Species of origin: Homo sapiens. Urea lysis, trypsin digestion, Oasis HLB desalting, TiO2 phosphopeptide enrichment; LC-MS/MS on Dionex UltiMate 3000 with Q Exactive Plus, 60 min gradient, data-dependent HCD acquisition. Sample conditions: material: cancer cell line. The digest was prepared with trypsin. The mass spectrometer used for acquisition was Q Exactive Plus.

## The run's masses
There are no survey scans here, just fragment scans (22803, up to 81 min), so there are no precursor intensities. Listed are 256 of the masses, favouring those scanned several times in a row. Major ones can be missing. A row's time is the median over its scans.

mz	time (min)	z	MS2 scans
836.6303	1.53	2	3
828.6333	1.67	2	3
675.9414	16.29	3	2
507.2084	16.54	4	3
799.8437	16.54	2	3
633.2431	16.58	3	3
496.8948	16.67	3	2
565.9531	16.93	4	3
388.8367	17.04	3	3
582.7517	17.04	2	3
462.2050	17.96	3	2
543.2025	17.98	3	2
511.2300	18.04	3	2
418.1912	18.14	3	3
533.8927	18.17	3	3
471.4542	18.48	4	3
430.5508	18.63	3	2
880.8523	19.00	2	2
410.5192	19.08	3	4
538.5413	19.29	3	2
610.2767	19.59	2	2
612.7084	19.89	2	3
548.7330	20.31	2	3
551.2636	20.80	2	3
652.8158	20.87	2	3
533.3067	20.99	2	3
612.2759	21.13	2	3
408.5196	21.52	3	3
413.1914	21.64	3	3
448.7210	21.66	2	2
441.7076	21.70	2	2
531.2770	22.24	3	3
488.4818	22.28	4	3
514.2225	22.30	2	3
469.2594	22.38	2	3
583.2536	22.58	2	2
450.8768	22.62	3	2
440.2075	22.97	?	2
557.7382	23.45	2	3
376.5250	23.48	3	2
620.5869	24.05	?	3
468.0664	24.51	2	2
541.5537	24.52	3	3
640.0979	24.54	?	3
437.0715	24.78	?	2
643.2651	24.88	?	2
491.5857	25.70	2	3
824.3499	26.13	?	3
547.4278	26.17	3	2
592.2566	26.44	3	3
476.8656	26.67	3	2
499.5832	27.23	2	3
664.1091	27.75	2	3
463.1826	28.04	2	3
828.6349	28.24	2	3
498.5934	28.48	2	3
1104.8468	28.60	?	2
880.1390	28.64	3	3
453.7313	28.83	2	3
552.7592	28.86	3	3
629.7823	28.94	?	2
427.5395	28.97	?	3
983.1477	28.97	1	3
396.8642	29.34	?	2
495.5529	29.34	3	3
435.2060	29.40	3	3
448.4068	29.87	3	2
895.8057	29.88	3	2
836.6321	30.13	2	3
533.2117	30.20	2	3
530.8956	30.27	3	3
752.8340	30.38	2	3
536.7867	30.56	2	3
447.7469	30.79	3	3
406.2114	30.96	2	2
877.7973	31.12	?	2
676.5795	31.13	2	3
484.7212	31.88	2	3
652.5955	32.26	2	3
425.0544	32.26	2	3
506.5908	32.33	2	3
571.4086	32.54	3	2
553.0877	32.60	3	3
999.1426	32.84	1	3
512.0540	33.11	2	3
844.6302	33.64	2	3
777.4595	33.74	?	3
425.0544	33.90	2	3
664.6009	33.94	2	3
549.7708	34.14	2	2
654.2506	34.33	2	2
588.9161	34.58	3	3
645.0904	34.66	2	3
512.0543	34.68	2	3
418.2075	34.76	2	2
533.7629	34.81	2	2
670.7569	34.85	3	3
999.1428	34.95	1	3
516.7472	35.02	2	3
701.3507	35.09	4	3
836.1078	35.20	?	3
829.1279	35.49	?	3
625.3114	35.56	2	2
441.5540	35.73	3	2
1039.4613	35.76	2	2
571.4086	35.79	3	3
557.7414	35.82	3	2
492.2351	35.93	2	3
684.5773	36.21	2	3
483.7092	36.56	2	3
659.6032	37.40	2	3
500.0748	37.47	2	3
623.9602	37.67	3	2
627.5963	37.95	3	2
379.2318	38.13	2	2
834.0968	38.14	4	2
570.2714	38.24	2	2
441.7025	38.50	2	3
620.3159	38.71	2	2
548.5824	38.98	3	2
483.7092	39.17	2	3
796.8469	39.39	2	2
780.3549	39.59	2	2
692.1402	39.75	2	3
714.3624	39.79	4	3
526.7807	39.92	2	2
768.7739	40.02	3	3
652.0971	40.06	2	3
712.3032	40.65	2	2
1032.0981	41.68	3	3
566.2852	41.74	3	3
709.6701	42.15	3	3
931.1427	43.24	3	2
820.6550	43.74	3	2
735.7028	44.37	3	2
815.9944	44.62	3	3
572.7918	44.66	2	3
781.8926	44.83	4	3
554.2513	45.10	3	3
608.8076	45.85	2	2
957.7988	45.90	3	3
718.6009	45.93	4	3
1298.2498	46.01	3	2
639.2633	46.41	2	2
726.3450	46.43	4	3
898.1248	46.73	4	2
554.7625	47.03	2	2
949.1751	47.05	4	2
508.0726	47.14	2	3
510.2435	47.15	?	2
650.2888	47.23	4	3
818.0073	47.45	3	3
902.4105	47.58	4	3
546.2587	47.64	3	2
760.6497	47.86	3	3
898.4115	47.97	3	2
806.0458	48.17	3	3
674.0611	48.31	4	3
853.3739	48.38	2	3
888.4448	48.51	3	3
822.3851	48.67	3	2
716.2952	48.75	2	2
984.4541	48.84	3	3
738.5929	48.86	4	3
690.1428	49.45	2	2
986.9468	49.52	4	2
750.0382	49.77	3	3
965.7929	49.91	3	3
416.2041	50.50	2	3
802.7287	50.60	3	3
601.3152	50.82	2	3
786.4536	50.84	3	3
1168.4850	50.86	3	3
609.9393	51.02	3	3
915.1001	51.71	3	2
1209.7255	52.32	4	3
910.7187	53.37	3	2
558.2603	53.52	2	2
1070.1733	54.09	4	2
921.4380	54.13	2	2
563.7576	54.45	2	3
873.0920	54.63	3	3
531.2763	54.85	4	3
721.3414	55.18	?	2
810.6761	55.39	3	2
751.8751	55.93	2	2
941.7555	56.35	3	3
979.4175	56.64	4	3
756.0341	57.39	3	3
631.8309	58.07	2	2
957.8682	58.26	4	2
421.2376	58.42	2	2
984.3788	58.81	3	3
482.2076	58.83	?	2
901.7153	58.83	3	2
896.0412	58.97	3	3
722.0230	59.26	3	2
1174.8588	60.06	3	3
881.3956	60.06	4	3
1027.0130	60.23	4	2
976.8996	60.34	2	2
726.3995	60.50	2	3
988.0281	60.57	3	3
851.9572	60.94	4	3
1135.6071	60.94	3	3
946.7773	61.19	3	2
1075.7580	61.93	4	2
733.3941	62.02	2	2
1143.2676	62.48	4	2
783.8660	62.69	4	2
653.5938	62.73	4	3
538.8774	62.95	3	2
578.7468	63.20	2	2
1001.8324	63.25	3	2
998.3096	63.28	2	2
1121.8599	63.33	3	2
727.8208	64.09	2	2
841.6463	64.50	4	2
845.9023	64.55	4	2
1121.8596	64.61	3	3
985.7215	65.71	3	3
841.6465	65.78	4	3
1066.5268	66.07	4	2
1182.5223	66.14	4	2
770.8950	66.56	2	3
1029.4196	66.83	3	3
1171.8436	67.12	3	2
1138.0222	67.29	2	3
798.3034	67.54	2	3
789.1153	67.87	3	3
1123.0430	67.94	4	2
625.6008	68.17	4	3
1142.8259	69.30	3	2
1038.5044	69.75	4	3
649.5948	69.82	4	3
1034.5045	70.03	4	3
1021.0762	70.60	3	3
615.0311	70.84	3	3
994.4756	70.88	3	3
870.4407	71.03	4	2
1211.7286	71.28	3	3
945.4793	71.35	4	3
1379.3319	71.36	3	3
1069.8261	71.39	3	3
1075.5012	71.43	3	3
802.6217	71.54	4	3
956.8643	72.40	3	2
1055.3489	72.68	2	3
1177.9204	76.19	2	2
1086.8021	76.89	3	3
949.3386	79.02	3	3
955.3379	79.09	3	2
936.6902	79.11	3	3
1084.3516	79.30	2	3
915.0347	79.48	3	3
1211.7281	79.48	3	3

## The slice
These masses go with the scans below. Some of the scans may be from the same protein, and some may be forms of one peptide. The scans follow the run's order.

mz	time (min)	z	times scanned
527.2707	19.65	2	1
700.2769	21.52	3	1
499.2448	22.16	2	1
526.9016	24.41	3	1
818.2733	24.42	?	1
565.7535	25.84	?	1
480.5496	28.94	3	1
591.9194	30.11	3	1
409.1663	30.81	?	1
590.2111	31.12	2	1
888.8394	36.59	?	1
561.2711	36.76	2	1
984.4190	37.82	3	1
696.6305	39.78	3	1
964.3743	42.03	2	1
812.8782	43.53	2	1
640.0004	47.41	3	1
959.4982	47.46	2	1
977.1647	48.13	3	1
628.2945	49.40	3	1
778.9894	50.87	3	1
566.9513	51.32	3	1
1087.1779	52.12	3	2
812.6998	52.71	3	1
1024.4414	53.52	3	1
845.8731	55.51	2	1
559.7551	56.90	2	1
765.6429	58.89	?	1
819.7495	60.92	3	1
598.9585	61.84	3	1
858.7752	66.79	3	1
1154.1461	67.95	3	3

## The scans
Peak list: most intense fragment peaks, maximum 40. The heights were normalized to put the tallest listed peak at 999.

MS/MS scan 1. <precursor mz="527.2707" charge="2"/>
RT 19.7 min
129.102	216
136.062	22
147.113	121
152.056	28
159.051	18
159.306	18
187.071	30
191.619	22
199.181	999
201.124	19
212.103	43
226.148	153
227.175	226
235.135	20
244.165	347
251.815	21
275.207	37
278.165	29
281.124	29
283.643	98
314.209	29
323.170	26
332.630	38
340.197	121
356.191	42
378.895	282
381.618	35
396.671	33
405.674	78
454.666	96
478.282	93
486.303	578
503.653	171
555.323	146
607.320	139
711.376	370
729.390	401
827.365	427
Putative peptide: IISSS[+79.9663]PNKK
ID confidence: secure, 99%
Matched peaks:
* 147.113 = y1
* 275.207 = y2
* 486.303 = y4
* 827.365 = y7
* 227.175 = b2
* 314.209 = b3
* 129.102 = y1-H2O
* 555.323 = y5-H3PO4
* 278.165 = y5-H3PO4^2
* 729.390 = y7-H3PO4
* 405.674 = y7-NH3^2
* 199.181 = a2
* 478.282 = precursor-H3PO4^2
* 201.124 = int IS
* 212.103 = int PN
* 340.197 = int PNK

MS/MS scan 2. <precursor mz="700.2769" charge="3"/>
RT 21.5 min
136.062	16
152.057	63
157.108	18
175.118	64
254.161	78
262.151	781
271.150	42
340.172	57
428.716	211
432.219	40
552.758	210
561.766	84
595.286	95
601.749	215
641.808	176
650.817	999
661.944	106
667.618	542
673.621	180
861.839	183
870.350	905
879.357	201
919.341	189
Putative peptide: RNS[+79.9663]C[+57.0215]NQC[+57.0215]NEPRPEDSR
ID confidence: probable, 90%
Matched peaks:
* 175.118 = y1
* 262.151 = y2
* 428.716 = y7^2
* 271.150 = b2
* 919.341 = b14^2
* 157.108 = y1-H2O
* 340.172 = b3-H3PO4
* 870.350 = b14-H3PO4^2
* 667.618 = precursor-H3PO4^3
* 254.161 = int PR
* 595.286 = int PRPED

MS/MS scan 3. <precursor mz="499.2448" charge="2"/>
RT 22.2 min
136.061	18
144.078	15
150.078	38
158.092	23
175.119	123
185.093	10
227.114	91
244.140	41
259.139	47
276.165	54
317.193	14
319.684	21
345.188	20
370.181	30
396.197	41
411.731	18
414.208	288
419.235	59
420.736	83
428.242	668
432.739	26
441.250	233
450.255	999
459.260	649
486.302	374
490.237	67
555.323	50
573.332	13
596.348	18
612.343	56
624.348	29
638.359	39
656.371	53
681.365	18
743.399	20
Putative peptide: SRTS[+79.9663]PITR
ID confidence: secure, 98%
Matched peaks:
* 175.119 = y1
* 276.165 = y2
* 486.302 = y4
* 244.140 = b2
* 345.188 = b3
* 158.092 = y1-NH3
* 259.139 = y2-NH3
* 555.323 = y5-H3PO4
* 656.371 = y6-H3PO4
* 227.114 = b2-NH3
* 414.208 = b4-H3PO4
* 624.348 = b6-H3PO4
* 317.193 = a3
* 450.255 = precursor-H3PO4^2
* 490.237 = precursor-H2O^2

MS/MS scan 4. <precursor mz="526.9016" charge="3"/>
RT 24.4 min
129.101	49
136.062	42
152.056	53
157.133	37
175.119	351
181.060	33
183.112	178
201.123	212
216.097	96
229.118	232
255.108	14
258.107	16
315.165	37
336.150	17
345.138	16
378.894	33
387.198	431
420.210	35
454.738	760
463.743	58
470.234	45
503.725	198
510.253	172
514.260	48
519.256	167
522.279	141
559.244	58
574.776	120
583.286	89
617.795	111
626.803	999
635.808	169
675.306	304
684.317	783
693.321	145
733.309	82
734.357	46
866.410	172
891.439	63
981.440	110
Putative peptide: LDSQEPGRQT[+79.9663]PDR
ID confidence: secure, 99%
Matched peaks:
* 175.119 = y1
* 387.198 = y3
* 503.725 = y8^2
* 733.309 = y12^2
* 229.118 = b2
* 470.234 = y4-H3PO4
* 454.738 = y8-H3PO4^2
* 519.256 = y9-H3PO4^2
* 559.244 = y9-H2O^2
* 583.286 = y10-H3PO4^2
* 626.803 = y11-H3PO4^2
* 684.317 = y12-H3PO4^2
* 201.123 = a2
* 216.097 = int SQ
* 258.107 = int QE
* 345.138 = int SQE

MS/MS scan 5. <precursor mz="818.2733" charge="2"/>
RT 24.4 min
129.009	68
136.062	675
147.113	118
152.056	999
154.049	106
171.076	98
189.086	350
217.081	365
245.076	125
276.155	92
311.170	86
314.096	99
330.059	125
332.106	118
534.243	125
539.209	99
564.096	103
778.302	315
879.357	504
Putative peptide: SEDES[+79.9663]ETEDEEEK
ID confidence: probable, 95%
Matched peaks:
* 147.113 = y1
* 276.155 = y2
* 534.243 = y4
* 778.302 = y6
* 879.357 = y7
* 217.081 = b2
* 332.106 = b3
* 539.209 = y9-H3PO4^2
* 314.096 = b3-H2O
* 189.086 = a2
* 245.076 = int ED

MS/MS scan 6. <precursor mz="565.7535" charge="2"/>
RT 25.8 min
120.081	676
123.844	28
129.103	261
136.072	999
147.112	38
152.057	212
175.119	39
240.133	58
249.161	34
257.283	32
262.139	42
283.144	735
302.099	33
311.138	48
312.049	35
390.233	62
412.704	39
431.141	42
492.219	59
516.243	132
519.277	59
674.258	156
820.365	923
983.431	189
Putative peptide: FYGDEEKDK
ID confidence: secure, 99%
Matched peaks:
* 147.112 = y1
* 262.139 = y2
* 390.233 = y3
* 519.277 = y4
* 820.365 = y7
* 983.431 = y8
* 492.219 = y8^2
* 311.138 = b2
* 129.103 = y1-H2O
* 283.144 = a2
* 302.099 = int GDE
* 431.141 = int GDEE
* 120.081 = imm. F

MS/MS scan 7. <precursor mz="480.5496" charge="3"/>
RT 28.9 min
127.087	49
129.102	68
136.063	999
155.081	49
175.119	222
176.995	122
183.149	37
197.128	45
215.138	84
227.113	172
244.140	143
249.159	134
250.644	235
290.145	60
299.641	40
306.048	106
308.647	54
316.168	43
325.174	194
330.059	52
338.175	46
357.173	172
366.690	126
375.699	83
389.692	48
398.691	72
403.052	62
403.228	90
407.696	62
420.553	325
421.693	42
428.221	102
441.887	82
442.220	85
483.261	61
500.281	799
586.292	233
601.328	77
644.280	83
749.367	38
Putative peptide: SRPSM[+15.9949]S[+79.9663]PTPLDR
ID confidence: probable, 95%
Matched peaks:
* 175.119 = y1
* 290.145 = y2
* 403.228 = y3
* 500.281 = y4
* 250.644 = y4^2
* 601.328 = y5
* 244.140 = b2
* 428.221 = b4
* 227.113 = b2-NH3
* 644.280 = b6-H3PO4
* 421.693 = b8-H3PO4^2

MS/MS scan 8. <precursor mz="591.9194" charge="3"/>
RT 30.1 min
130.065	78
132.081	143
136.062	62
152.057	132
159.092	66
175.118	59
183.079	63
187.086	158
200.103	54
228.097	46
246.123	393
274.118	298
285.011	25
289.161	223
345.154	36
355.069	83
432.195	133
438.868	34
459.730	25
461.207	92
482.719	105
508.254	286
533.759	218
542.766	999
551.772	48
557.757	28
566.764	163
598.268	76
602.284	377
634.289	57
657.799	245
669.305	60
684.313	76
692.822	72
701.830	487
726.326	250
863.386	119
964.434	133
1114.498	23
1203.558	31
Putative peptide: SWAQAS[+79.9663]VTHGAHGDGGR
ID confidence: secure, 99%
Matched peaks:
* 175.118 = y1
* 289.161 = y3
* 461.207 = y5
* 598.268 = y6
* 669.305 = y7
* 726.326 = y8
* 863.386 = y9
* 432.195 = y9^2
* 964.434 = y10
* 482.719 = y10^2
* 274.118 = b2
* 345.154 = b3
* 566.764 = y12-H3PO4^2
* 1203.558 = y13-H3PO4
* 602.284 = y13-H3PO4^2
* 701.830 = y15-H3PO4^2
* 246.123 = a2
* 200.103 = int AQ
* 159.092 = imm. W

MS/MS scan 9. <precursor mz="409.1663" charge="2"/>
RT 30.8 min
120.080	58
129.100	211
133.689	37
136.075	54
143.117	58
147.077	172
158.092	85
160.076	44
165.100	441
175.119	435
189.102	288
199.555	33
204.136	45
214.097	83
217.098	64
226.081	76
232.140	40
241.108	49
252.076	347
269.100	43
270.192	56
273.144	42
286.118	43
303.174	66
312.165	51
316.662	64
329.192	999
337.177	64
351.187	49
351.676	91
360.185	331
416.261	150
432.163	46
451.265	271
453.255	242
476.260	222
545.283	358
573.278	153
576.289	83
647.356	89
Putative peptide: SSS[+79.9663]FPGR
ID confidence: probable, 90%
Matched peaks:
* 175.119 = y1
* 232.140 = y2
* 329.192 = y3
* 476.260 = y4
* 158.092 = y1-NH3
* 312.165 = y3-NH3
* 545.283 = y5-H3PO4
* 273.144 = y5-H3PO4^2
* 316.662 = y6-H3PO4^2
* 147.077 = a2
* 120.080 = imm. F

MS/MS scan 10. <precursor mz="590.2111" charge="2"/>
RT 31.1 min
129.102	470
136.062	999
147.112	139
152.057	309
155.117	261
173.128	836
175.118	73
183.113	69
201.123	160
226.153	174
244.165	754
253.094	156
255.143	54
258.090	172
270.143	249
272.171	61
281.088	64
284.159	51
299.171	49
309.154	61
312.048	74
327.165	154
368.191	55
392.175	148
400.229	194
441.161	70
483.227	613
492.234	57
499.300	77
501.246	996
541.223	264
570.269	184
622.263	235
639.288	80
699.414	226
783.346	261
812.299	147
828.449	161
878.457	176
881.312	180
Putative peptide: SLS[+79.9663]GSS[+79.9663]PC[+57.0215]PK
ID confidence: probable, 95%
Matched peaks:
* 147.112 = y1
* 244.165 = y2
* 501.246 = y4
* 812.299 = y7
* 201.123 = b2
* 129.102 = y1-H2O
* 226.153 = y2-H2O
* 570.269 = y5-H3PO4
* 881.312 = y8-H3PO4
* 441.161 = y8-H3PO4^2
* 183.113 = b2-H2O
* 270.143 = b3-H3PO4
* 327.165 = b4-H3PO4
* 173.128 = a2
* 541.223 = precursor-H3PO4^2
* 253.094 = int LS[+79.9663]-CO
* 258.090 = int PC[+57.0215]
* 281.088 = int LS[+79.9663]

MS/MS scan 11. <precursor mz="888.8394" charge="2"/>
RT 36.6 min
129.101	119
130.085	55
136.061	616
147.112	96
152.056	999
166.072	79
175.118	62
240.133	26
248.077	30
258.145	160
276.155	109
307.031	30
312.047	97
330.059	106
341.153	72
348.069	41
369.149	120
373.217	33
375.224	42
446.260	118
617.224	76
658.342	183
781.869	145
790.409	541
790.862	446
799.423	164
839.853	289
Putative peptide: SSGHS[+79.9663]SSELS[+79.9663]PDAVEK
ID confidence: outside chance, 25%
Other candidates: SSGHSSS[+79.9663]ELS[+79.9663]PDAVEK, outside chance, 15%; SSGHSS[+79.9663]SELS[+79.9663]PDAVEK, outside chance, 15%; SSGHS[+79.9663]S[+79.9663]SELSPDAVEK, outside chance, 10%
The site of the modification is ambiguous.
Matched peaks (best match):
* 147.112 = y1
* 276.155 = y2
* 375.224 = y3
* 446.260 = y4
* 658.342 = y6
* 369.149 = b4
* 129.101 = y1-H2O
* 130.085 = y1-NH3
* 258.145 = y2-H2O
* 617.224 = b12-H3PO4^2
* 341.153 = a4
* 839.853 = precursor-H3PO4^2

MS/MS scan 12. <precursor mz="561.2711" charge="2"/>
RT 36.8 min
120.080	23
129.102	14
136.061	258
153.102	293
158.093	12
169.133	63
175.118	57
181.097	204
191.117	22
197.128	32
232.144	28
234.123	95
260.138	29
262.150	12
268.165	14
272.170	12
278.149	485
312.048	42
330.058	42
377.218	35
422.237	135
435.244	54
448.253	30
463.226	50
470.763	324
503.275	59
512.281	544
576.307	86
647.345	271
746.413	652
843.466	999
Putative peptide: T[+79.9663]PPVALNSSR
ID confidence: secure, 99%
Matched peaks:
* 175.118 = y1
* 262.150 = y2
* 463.226 = y4
* 576.307 = y5
* 647.345 = y6
* 746.413 = y7
* 843.466 = y8
* 422.237 = y8^2
* 470.763 = y9^2
* 158.093 = y1-NH3
* 181.097 = b2-H3PO4
* 278.149 = b3-H3PO4
* 377.218 = b4-H3PO4
* 448.253 = b5-H3PO4
* 512.281 = precursor-H3PO4^2
* 169.133 = int PV-CO
* 197.128 = int PV
* 268.165 = int PVA

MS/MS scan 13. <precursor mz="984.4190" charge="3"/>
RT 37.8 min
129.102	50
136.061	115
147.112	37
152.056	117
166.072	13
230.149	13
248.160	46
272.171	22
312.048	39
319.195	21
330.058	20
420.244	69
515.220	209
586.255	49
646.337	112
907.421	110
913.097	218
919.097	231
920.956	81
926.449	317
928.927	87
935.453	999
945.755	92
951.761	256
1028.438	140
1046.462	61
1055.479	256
Putative peptide: RGEGDAPFSEPGTTS[+79.9663]TQRPSS[+79.9663]PETATK
ID confidence: outside chance, 20%
Other candidates: RGEGDAPFS[+79.9663]EPGTTSTQRPSS[+79.9663]PETATK, outside chance, 15%; RGEGDAPFSEPGT[+79.9663]TSTQRPSS[+79.9663]PETATK, outside chance, 10%; RGEGDAPFSEPGTT[+79.9663]STQRPSS[+79.9663]PETATK, outside chance, 10%
The site of the modification is ambiguous.
Matched peaks (best match):
* 147.112 = y1
* 248.160 = y2
* 319.195 = y3
* 420.244 = y4
* 646.337 = y6
* 515.220 = b5
* 586.255 = b6
* 1046.462 = b10
* 129.102 = y1-H2O
* 230.149 = y2-H2O
* 1028.438 = b10-H2O
* 928.927 = b18-H3PO4^2
* 951.761 = precursor-H3PO4^3

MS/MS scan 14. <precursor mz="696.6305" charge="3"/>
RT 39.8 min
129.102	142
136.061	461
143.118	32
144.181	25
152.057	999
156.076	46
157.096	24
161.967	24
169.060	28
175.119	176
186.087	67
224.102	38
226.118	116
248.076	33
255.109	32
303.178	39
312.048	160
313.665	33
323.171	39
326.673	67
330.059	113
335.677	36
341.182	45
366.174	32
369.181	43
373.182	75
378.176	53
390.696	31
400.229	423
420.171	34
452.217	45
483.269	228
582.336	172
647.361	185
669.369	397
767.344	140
Putative peptide: QGSITS[+79.9663]PQANEQSVT[+79.9663]PQR
ID confidence: favoured, 65%
Other candidates: QGSIT[+79.9663]SPQANEQSVT[+79.9663]PQR, outside chance, 10%; QGS[+79.9663]ITSPQANEQSVT[+79.9663]PQR, outside chance, 10%
The site of the modification is ambiguous.
Matched peaks (best match):
* 175.119 = y1
* 303.178 = y2
* 400.229 = y3
* 767.344 = y6
* 186.087 = b2
* 483.269 = y4-H3PO4
* 582.336 = y5-H3PO4
* 669.369 = y6-H3PO4
* 169.060 = b2-NH3
* 255.109 = b3-H2O

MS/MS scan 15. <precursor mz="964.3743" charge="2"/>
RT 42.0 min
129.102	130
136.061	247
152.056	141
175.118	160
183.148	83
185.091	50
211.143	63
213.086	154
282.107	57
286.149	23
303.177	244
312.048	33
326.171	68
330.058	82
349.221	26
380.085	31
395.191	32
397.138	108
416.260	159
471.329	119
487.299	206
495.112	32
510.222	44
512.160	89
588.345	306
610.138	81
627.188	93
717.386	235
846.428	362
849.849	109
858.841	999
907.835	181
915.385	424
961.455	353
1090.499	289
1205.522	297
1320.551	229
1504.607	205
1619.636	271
Putative peptide: LPDS[+79.9663]DDDEDEETAIQR
ID confidence: secure, 99%
Matched peaks:
* 175.118 = y1
* 303.177 = y2
* 416.260 = y3
* 487.299 = y4
* 588.345 = y5
* 717.386 = y6
* 846.428 = y7
* 961.455 = y8
* 1090.499 = y9
* 1205.522 = y10
* 1320.551 = y11
* 907.835 = y15^2
* 211.143 = b2
* 326.171 = b3
* 286.149 = y2-NH3
* 1504.607 = y13-H3PO4
* 1619.636 = y14-H3PO4
* 858.841 = y15-H3PO4^2
* 395.191 = b4-H3PO4
* 510.222 = b5-H3PO4
* 183.148 = a2
* 915.385 = precursor-H3PO4^2
* 185.091 = int PD-CO
* 213.086 = int PD
* 380.085 = int PDS[+79.9663]
* 495.112 = int PDS[+79.9663]D
* 610.138 = int PDS[+79.9663]DD

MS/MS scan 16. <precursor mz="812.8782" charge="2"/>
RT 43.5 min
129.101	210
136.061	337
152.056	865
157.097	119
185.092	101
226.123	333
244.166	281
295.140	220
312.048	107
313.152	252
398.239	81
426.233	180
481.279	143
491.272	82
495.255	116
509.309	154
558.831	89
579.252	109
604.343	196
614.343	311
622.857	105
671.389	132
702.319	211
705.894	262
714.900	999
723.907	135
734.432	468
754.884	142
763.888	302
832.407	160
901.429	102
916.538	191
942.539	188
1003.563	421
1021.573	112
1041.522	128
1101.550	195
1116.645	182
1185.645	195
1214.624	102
Putative peptide: SPQLSLS[+79.9663]PRPAS[+79.9663]PK
ID confidence: secure, 98%
Matched peaks:
* 244.166 = y2
* 579.252 = y5
* 832.407 = y7
* 185.092 = b2
* 313.152 = b3
* 426.233 = b4
* 129.101 = y1-H2O
* 481.279 = y5-H3PO4
* 734.432 = y7-H3PO4
* 901.429 = y8-H3PO4
* 1101.550 = y10-H3PO4
* 1214.624 = y11-H3PO4
* 295.140 = b3-H2O
* 495.255 = b5-H2O
* 157.097 = a2
* 398.239 = a4
* 763.888 = precursor-H3PO4^2

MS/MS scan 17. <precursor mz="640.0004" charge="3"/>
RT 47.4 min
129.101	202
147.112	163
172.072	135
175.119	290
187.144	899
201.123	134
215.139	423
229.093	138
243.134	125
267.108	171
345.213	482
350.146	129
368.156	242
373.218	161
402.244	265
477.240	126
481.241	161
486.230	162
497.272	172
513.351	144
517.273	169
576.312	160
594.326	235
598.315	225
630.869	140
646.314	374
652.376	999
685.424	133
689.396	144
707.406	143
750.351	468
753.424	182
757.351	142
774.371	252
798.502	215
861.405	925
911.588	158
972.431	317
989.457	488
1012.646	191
Putative peptide: TLTGTAALTVQSQEDNLR
ID confidence: probable, 90%
Matched peaks:
* 175.119 = y1
* 402.244 = y3
* 517.273 = y4
* 646.314 = y5
* 774.371 = y6
* 861.405 = y7
* 989.457 = y8
* 215.139 = b2
* 757.351 = y6-NH3
* 972.431 = y8-NH3
* 486.230 = y8-H2O^2
* 598.315 = b7-H2O
* 187.144 = a2
* 201.123 = int TV

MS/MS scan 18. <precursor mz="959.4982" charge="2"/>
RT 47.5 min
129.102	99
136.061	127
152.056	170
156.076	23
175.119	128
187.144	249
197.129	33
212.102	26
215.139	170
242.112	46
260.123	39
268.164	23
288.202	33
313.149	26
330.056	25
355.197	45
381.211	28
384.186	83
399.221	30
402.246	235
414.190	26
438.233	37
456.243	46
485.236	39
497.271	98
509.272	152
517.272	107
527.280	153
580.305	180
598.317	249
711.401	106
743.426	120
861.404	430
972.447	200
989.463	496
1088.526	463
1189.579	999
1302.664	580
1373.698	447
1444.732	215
Same neutral mass as scan 17, at another charge and at about the same time. Recurring here: scan 17's b2, y1, y3, y4, y7 and y8.
Putative peptide: TLTGTAALTVQSQEDNLR
ID confidence: secure, 99%
Matched peaks:
* 175.119 = y1
* 288.202 = y2
* 402.246 = y3
* 517.272 = y4
* 861.404 = y7
* 989.463 = y8
* 1088.526 = y9
* 1189.579 = y10
* 1302.664 = y11
* 1373.698 = y12
* 1444.732 = y13
* 215.139 = b2
* 197.129 = b2-H2O
* 355.197 = b4-H2O
* 456.243 = b5-H2O
* 527.280 = b6-H2O
* 598.317 = b7-H2O
* 711.401 = b8-H2O
* 187.144 = a2
* 242.112 = int TGT-H2O
* 260.123 = int TGT

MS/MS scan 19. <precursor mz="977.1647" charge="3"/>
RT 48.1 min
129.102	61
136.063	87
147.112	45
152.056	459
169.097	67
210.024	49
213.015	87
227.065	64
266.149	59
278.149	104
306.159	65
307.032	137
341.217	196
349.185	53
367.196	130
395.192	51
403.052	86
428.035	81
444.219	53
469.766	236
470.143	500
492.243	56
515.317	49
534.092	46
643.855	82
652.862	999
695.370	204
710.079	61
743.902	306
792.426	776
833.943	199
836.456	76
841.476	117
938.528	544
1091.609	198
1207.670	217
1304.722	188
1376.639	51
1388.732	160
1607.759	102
Putative peptide: SAAPSS[+79.9663]PGSPRPALPATPPATPPAASPSALK
ID confidence: outside chance, 25%
Other candidates: SAAPSSPGS[+79.9663]PRPALPATPPATPPAASPSALK, outside chance, 15%; SAAPS[+79.9663]SPGSPRPALPATPPATPPAASPSALK, outside chance, 10%; S[+79.9663]AAPSSPGSPRPALPATPPATPPAASPSALK, outside chance, 10%
The site of the modification is ambiguous.
Matched peaks (best match):
* 147.112 = y1
* 515.317 = y5
* 841.476 = y9
* 938.528 = y10
* 469.766 = y10^2
* 1207.670 = y13
* 1304.722 = y14
* 652.862 = y14^2
* 129.102 = y1-H2O
* 643.855 = y14-H2O^2
* 1388.732 = y15-NH3
* 1607.759 = b17-H2O
* 266.149 = int PPA
* 367.196 = int PATP

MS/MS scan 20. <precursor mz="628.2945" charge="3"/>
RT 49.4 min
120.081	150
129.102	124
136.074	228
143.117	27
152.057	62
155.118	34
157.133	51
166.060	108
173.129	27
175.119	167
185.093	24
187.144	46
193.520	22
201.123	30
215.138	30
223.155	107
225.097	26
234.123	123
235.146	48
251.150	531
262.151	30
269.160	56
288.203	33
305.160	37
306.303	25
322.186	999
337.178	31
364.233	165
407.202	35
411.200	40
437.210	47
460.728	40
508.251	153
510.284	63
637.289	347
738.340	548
Putative peptide: LHLGTTQNS[+79.9663]LTEADFR
ID confidence: favoured, 70%
Other candidates: LHLGTT[+79.9663]QNSLTEADFR, outside chance, 15%; LHLGT[+79.9663]TQNSLTEADFR, outside chance, 10%
The site of the modification is ambiguous.
Matched peaks (best match):
* 175.119 = y1
* 322.186 = y2
* 437.210 = y3
* 508.251 = y4
* 637.289 = y5
* 738.340 = y6
* 251.150 = b2
* 364.233 = b3
* 305.160 = y2-NH3
* 460.728 = y8-H3PO4^2
* 223.155 = a2
* 187.144 = int LT-CO
* 215.138 = int LT
* 120.081 = imm. F

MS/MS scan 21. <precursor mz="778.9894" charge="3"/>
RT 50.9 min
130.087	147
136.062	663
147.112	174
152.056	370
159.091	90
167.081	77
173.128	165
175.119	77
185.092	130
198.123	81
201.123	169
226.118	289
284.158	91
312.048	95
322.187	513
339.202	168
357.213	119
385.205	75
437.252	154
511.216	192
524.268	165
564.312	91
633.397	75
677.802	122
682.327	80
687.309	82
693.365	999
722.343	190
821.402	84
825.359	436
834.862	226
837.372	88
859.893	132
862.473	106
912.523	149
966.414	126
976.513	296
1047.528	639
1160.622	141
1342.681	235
Putative peptide: LSTTPS[+79.9663]PTSS[+79.9663]LHEDGVEDFR
ID confidence: outside chance, 20%
Other candidates: LSTTPS[+79.9663]PTS[+79.9663]SLHEDGVEDFR, outside chance, 15%; LSTT[+79.9663]PSPTSS[+79.9663]LHEDGVEDFR, outside chance, 10%; LSTT[+79.9663]PSPTS[+79.9663]SLHEDGVEDFR, outside chance, 5%
The site of the modification is ambiguous.
Matched peaks (best match):
* 175.119 = y1
* 322.187 = y2
* 722.343 = y6
* 837.372 = y7
* 966.414 = y8
* 201.123 = b2
* 284.158 = b3-H2O
* 385.205 = b4-H2O
* 173.128 = a2

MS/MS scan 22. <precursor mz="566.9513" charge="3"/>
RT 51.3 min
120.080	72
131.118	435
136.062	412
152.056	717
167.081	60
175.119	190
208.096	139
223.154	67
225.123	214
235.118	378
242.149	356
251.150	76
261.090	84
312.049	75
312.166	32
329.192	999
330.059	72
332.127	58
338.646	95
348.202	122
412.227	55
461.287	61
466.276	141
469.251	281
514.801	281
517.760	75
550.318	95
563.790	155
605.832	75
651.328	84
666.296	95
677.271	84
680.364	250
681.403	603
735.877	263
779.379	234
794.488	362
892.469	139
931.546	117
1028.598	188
Putative peptide: LQMEAPHIIVGT[+79.9663]PGR
ID confidence: secure, 99%
Matched peaks:
* 175.119 = y1
* 329.192 = y3
* 666.296 = y6
* 779.379 = y7
* 892.469 = y8
* 563.790 = y10^2
* 242.149 = b2
* 312.166 = y3-NH3
* 412.227 = y4-H3PO4
* 469.251 = y5-H3PO4
* 681.403 = y7-H3PO4
* 794.488 = y8-H3PO4
* 931.546 = y9-H3PO4
* 466.276 = y9-H3PO4^2
* 1028.598 = y10-H3PO4
* 514.801 = y10-H3PO4^2
* 550.318 = y11-H3PO4^2
* 680.364 = y13-H3PO4^2
* 225.123 = b2-NH3
* 223.154 = int HI-CO
* 235.118 = int PH
* 251.150 = int HI
* 261.090 = int ME
* 332.127 = int MEA
* 348.202 = int PHI
* 461.287 = int PHII

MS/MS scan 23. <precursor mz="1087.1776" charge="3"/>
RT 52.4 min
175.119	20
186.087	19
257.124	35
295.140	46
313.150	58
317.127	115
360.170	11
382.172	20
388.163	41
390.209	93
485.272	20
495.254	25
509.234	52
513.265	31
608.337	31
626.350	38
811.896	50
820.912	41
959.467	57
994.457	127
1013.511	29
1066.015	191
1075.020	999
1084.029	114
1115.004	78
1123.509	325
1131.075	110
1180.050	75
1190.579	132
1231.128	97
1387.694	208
Putative peptide: MGQAPSQSLLPPAQDQPRS[+79.9663]PVPSAFSDQSR
ID confidence: probable, 90%
Matched peaks:
* 175.119 = y1
* 390.209 = y3
* 994.457 = y9
* 1190.579 = y11
* 317.127 = b3
* 388.163 = b4
* 1013.511 = b10
* 820.912 = y15-H3PO4^2
* 1075.020 = y20-H3PO4^2
* 1115.004 = y20-H2O^2
* 1387.694 = y26-H3PO4^2
* 360.170 = a4
* 186.087 = int GQ
* 257.124 = int GQA
* 295.140 = int PSQ-H2O
* 313.150 = int PSQ
* 509.234 = int PPAQD
* 513.265 = int PSQSL
* 626.350 = int PSQSLL

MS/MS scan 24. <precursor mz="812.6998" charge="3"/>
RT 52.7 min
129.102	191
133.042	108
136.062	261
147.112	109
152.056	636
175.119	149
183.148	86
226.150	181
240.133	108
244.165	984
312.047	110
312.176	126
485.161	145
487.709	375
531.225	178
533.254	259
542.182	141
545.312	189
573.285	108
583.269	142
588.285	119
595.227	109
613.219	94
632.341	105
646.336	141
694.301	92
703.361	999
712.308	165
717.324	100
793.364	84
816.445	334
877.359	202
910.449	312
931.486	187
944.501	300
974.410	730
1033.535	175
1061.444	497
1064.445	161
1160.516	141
Putative peptide: [-17.0265]-QKEDVEVVGGS[+79.9663]DGEGAIGLSSDPK
ID confidence: probable, 90%
Matched peaks:
* 147.112 = y1
* 244.165 = y2
* 533.254 = y5
* 646.336 = y6
* 703.361 = y7
* 816.445 = y8
* 944.501 = y10
* 240.133 = b2
* 583.269 = b5
* 712.308 = b6
* 910.449 = b8
* 129.102 = y1-H2O
* 694.301 = b6-H2O
* 793.364 = b7-H2O

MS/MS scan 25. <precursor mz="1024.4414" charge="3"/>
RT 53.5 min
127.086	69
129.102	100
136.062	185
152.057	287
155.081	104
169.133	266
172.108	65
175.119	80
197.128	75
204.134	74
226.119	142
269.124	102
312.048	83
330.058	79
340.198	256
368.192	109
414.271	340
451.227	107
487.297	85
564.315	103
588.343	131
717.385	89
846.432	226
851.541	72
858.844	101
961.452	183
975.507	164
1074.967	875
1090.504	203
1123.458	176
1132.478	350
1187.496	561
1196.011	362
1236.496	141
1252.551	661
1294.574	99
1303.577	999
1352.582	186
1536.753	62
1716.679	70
Against scan 15, this peptide measures about 1143.57 Da heavier. Recurring here: scan 15's y1, y4, y5, y6, y7, y8 and y9.
Putative peptide: GGGPVTLQDYRLPDS[+79.9663]DDDEDEETAIQR
ID confidence: probable, 90%
Matched peaks:
* 175.119 = y1
* 487.297 = y4
* 588.343 = y5
* 717.385 = y6
* 846.432 = y7
* 961.452 = y8
* 1090.504 = y9
* 1352.582 = y22^2
* 269.124 = b4
* 368.192 = b5
* 1187.496 = y10-H2O
* 1716.679 = y15-H3PO4
* 858.844 = y15-H3PO4^2
* 1074.967 = y18-H3PO4^2
* 1132.478 = y19-H3PO4^2
* 1236.496 = y20-H2O^2
* 1303.577 = y22-H3PO4^2
* 451.227 = b6-H2O
* 564.315 = b7-H2O
* 340.198 = a5
* 127.086 = int GP-CO
* 155.081 = int GP
* 169.133 = int PV-CO
* 197.128 = int PV

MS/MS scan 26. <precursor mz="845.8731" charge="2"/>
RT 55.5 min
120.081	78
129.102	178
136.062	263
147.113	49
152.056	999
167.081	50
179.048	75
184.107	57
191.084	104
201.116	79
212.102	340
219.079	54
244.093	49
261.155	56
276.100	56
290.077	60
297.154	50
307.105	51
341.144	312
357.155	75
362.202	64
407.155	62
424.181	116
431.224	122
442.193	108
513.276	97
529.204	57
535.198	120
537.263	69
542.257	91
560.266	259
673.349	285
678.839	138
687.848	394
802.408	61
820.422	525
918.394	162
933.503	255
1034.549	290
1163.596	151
Putative peptide: MSPNETLFLES[+79.9663]TNK
ID confidence: probable, 95%
Matched peaks:
* 147.113 = y1
* 261.155 = y2
* 362.202 = y3
* 529.204 = y4
* 918.394 = y7
* 219.079 = b2
* 129.102 = y1-H2O
* 431.224 = y4-H3PO4
* 560.266 = y5-H3PO4
* 673.349 = y6-H3PO4
* 820.422 = y7-H3PO4
* 933.503 = y8-H3PO4
* 1034.549 = y9-H3PO4
* 1163.596 = y10-H3PO4
* 687.848 = y12-H3PO4^2
* 191.084 = a2
* 184.107 = int PN-CO
* 212.102 = int PN
* 244.093 = int NE
* 341.144 = int PNE
* 442.193 = int PNET
* 120.081 = imm. F

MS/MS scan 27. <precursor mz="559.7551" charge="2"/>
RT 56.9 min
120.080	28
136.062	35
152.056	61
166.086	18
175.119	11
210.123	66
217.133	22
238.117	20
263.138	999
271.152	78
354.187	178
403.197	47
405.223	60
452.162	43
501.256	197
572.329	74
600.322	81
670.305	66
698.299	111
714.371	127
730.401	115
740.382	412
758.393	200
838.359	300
Putative peptide: none found

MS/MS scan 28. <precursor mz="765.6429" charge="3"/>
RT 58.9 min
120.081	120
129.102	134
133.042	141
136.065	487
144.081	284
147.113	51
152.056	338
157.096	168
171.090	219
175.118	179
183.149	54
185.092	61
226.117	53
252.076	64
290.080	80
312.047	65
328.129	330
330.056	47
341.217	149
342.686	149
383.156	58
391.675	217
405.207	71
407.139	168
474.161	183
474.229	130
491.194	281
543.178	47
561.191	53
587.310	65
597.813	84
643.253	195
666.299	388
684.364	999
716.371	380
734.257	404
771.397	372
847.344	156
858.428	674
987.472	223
Putative peptide: C[+57.0215]NEC[+57.0215]GKTFT[+79.9663]QMSSLVC[+57.0215]HR
ID confidence: outside chance, 35%
Other candidates: C[+57.0215]NEC[+57.0215]GKT[+79.9663]FTQMSSLVC[+57.0215]HR, outside chance, 25%
The site of the modification is ambiguous.
Matched peaks (best match):
* 175.118 = y1
* 684.364 = y5
* 342.686 = y5^2
* 771.397 = y6
* 858.428 = y7
* 133.042 = a1
* 120.081 = imm. F

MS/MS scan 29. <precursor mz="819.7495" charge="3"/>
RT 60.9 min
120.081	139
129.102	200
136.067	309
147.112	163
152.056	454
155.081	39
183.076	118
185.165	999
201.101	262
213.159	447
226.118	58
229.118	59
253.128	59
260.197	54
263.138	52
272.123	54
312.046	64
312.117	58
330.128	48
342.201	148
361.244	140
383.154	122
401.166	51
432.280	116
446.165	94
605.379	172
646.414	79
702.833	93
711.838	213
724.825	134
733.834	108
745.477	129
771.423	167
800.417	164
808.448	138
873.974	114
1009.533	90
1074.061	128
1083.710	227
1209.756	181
Putative peptide: IVEAEAMNYEGS[+79.9663]PIKVTLATLK
ID confidence: secure, 99%
Matched peaks:
* 147.112 = y1
* 260.197 = y2
* 361.244 = y3
* 432.280 = y4
* 646.414 = y6
* 745.477 = y7
* 1083.710 = y10
* 800.417 = y14^2
* 213.159 = b2
* 342.201 = b3
* 129.102 = y1-H2O
* 1209.756 = y12-H3PO4
* 605.379 = y12-H3PO4^2
* 808.448 = y15-H3PO4^2
* 873.974 = y16-H3PO4^2
* 1009.533 = y19-H3PO4^2
* 1074.061 = y20-H3PO4^2
* 185.165 = a2
* 229.118 = int VE
* 272.123 = int AEA
* 312.117 = int EAE-H2O
* 330.128 = int EAE
* 401.166 = int EAEA
* 446.165 = int EAMN

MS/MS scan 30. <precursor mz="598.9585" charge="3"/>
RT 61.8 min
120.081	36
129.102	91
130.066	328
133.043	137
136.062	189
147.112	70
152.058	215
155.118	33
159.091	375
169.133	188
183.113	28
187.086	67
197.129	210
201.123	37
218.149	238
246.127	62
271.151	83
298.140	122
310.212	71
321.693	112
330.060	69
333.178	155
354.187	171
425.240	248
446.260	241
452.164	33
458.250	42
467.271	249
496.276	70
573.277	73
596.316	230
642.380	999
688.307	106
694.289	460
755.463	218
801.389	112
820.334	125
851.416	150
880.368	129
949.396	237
Putative peptide: RNT[+79.9663]LEWC[+57.0215]LPVIDAK
ID confidence: secure, 99%
Matched peaks:
* 147.112 = y1
* 218.149 = y2
* 333.178 = y3
* 446.260 = y4
* 642.380 = y6
* 321.693 = y6^2
* 755.463 = y7
* 458.250 = y8^2
* 271.151 = b2
* 452.164 = b3
* 694.289 = b5
* 880.368 = b6
* 129.102 = y1-H2O
* 201.123 = y2-NH3
* 354.187 = b3-H3PO4
* 467.271 = b4-H3PO4
* 596.316 = b5-H3PO4
* 169.133 = int PV-CO
* 197.129 = int PV
* 310.212 = int LPV
* 425.240 = int PVID
* 496.276 = int PVIDA
* 133.043 = imm. C(cam)
* 159.091 = imm. W

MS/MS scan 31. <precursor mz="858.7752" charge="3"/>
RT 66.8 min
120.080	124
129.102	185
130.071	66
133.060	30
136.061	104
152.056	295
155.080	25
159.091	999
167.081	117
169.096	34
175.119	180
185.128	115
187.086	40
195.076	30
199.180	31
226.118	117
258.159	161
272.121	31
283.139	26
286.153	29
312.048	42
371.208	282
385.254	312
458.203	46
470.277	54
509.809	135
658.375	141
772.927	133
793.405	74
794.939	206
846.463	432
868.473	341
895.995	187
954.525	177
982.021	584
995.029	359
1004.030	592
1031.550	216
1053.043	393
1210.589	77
Putative peptide: LAWVGDVFTATPAEPRPLTS[+79.9663]PLR
ID confidence: favoured, 80%
Other candidates: LAWVGDVFTATPAEPRPLT[+79.9663]SPLR, outside chance, 10%
The site of the modification is ambiguous.
Matched peaks (best match):
* 175.119 = y1
* 385.254 = y3
* 793.405 = y14^2
* 1053.043 = y19^2
* 185.128 = b2
* 371.208 = b3
* 470.277 = b4
* 509.809 = y9-H3PO4^2
* 658.375 = y12-H3PO4^2
* 794.939 = y15-H3PO4^2
* 868.473 = y16-H3PO4^2
* 1004.030 = y19-H3PO4^2
* 169.096 = int PA
* 258.159 = int WV-CO
* 272.121 = int VGD
* 286.153 = int WV
* 458.203 = int WVGD
* 120.080 = imm. F
* 159.091 = imm. W

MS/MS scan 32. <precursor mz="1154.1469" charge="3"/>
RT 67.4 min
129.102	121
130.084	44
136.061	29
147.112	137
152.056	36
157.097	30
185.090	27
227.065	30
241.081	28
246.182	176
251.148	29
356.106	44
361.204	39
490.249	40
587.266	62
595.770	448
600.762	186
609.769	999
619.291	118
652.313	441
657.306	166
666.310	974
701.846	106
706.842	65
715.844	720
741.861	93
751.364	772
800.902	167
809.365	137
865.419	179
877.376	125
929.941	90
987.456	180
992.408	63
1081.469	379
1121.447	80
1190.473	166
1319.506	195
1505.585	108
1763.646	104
Putative peptide: C[+57.0215]GSGPVHISGQHLVAVEEDAES[+79.9663]EDEEEEDVK
ID confidence: favoured, 65%
Other candidates: C[+57.0215]GS[+79.9663]GPVHISGQHLVAVEEDAESEDEEEEDVK, outside chance, 15%; C[+57.0215]GSGPVHIS[+79.9663]GQHLVAVEEDAESEDEEEEDVK, outside chance, 10%
The site of the modification is ambiguous.
Matched peaks (best match):
* 147.112 = y1
* 246.182 = y2
* 361.204 = y3
* 490.249 = y4
* 619.291 = y5
* 877.376 = y7
* 992.408 = y8
* 1121.447 = y9
* 129.102 = y1-H2O
* 130.084 = y1-NH3
* 1190.473 = y10-H3PO4
* 1319.506 = y11-H3PO4
* 1505.585 = y13-H3PO4
* 1763.646 = y15-H3PO4
* 600.762 = b12-NH3^2
* 657.306 = b13-NH3^2
* 706.842 = b14-NH3^2
* 741.861 = b15-H2O^2

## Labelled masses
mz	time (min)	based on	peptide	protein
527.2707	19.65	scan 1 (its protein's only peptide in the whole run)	IISSS[+79.9663]PNKK	ZNF507 (rests on one peptide)
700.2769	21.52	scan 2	RNS[+79.9663]C[+57.0215]NQC[+57.0215]NEPRPEDSR	TAF15
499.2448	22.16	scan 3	SRTS[+79.9663]PITR	SRRM2
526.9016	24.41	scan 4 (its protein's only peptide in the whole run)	LDSQEPGRQT[+79.9663]PDR	CXorf38 (rests on one peptide)
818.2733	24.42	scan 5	SEDES[+79.9663]ETEDEEEK	MCM3
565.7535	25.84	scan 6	FYGDEEKDK	CALR
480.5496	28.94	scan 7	SRPSM[+15.9949]S[+79.9663]PTPLDR	SRRM2
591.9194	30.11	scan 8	SWAQAS[+79.9663]VTHGAHGDGGR	PRRC2A
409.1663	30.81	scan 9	SSS[+79.9663]FPGR	KMT2D
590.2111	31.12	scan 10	SLS[+79.9663]GSS[+79.9663]PC[+57.0215]PK	SRRM2
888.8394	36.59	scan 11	SSGHS[+79.9663]SSELS[+79.9663]PDAVEK (only a guess)	SRRM2, if the peptide is right
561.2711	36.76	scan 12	T[+79.9663]PPVALNSSR	SRRM2
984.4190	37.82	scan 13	RGEGDAPFSEPGTTS[+79.9663]TQRPSS[+79.9663]PETATK (only a guess)	SRRM2, if the peptide is right
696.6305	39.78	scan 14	QGSITS[+79.9663]PQANEQSVT[+79.9663]PQR (site uncertain)	SRRM2
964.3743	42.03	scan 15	LPDS[+79.9663]DDDEDEETAIQR	ZFYVE19 (or a close relative)
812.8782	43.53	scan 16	SPQLSLS[+79.9663]PRPAS[+79.9663]PK	WIZ
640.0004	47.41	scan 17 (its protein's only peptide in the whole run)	TLTGTAALTVQSQEDNLR	LTA4H (rests on one peptide)
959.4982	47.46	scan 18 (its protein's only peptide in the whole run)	TLTGTAALTVQSQEDNLR	LTA4H (rests on one peptide)
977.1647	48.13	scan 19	SAAPSS[+79.9663]PGSPRPALPATPPATPPAASPSALK (only a guess)	CDT1, if the peptide is right
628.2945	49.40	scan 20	LHLGTTQNS[+79.9663]LTEADFR (site uncertain)	VPS4B
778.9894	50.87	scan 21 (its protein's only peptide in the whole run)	LSTTPS[+79.9663]PTSS[+79.9663]LHEDGVEDFR (only a guess)	TOX4, if the peptide is right (rests on one peptide)
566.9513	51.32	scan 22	LQMEAPHIIVGT[+79.9663]PGR	EIF4A1
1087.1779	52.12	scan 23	MGQAPSQSLLPPAQDQPRS[+79.9663]PVPSAFSDQSR	SRRM2
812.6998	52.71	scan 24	[-17.0265]-QKEDVEVVGGS[+79.9663]DGEGAIGLSSDPK	CDC26
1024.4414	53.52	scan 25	GGGPVTLQDYRLPDS[+79.9663]DDDEDEETAIQR	ZFYVE19
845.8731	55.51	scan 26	MSPNETLFLES[+79.9663]TNK	RRAGC (or a close relative)
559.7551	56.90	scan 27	unlabelled	-
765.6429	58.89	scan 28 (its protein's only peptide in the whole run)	C[+57.0215]NEC[+57.0215]GKTFT[+79.9663]QMSSLVC[+57.0215]HR (only a guess)	ZNF816, if the peptide is right (rests on one peptide)
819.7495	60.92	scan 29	IVEAEAMNYEGS[+79.9663]PIKVTLATLK	NPM1
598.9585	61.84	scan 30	RNT[+79.9663]LEWC[+57.0215]LPVIDAK	ARCN1
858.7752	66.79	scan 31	LAWVGDVFTATPAEPRPLTS[+79.9663]PLR (site uncertain)	PRRC2A
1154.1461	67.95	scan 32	C[+57.0215]GSGPVHISGQHLVAVEEDAES[+79.9663]EDEEEEDVK (site uncertain)	NPM1

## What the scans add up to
- Scans 3, 7, 10, 12, 14 and 23: 6 peptides of Serine/arginine repetitive matrix protein 2 (SRRM2, Q9UQ35). These scans cover residues 778-787, 852-869, 1972-1979, 2104-2113, 2118-2129 and 2431-2460 of its 2752 residues. Scans 11 and 13 may belong here too.
- Scans 8 and 31: 2 peptides of Protein PRRC2A (PRRC2A, P48634). These scans cover residues 141-157 and 789-811 of its 2157 residues.
- Scans 15 and 25: 2 peptides of Isoform 3 of Abscission/NoCut checkpoint regulator (ZFYVE19, Q96K21-3). These scans cover residues 272-298 of its 403 residues. 1 of the peptides could also come from a close relative.
- Scans 29 and 32: 2 peptides of Nucleophosmin (NPM1, P06748). These scans cover residues 59-80 and 104-134 of its 294 residues.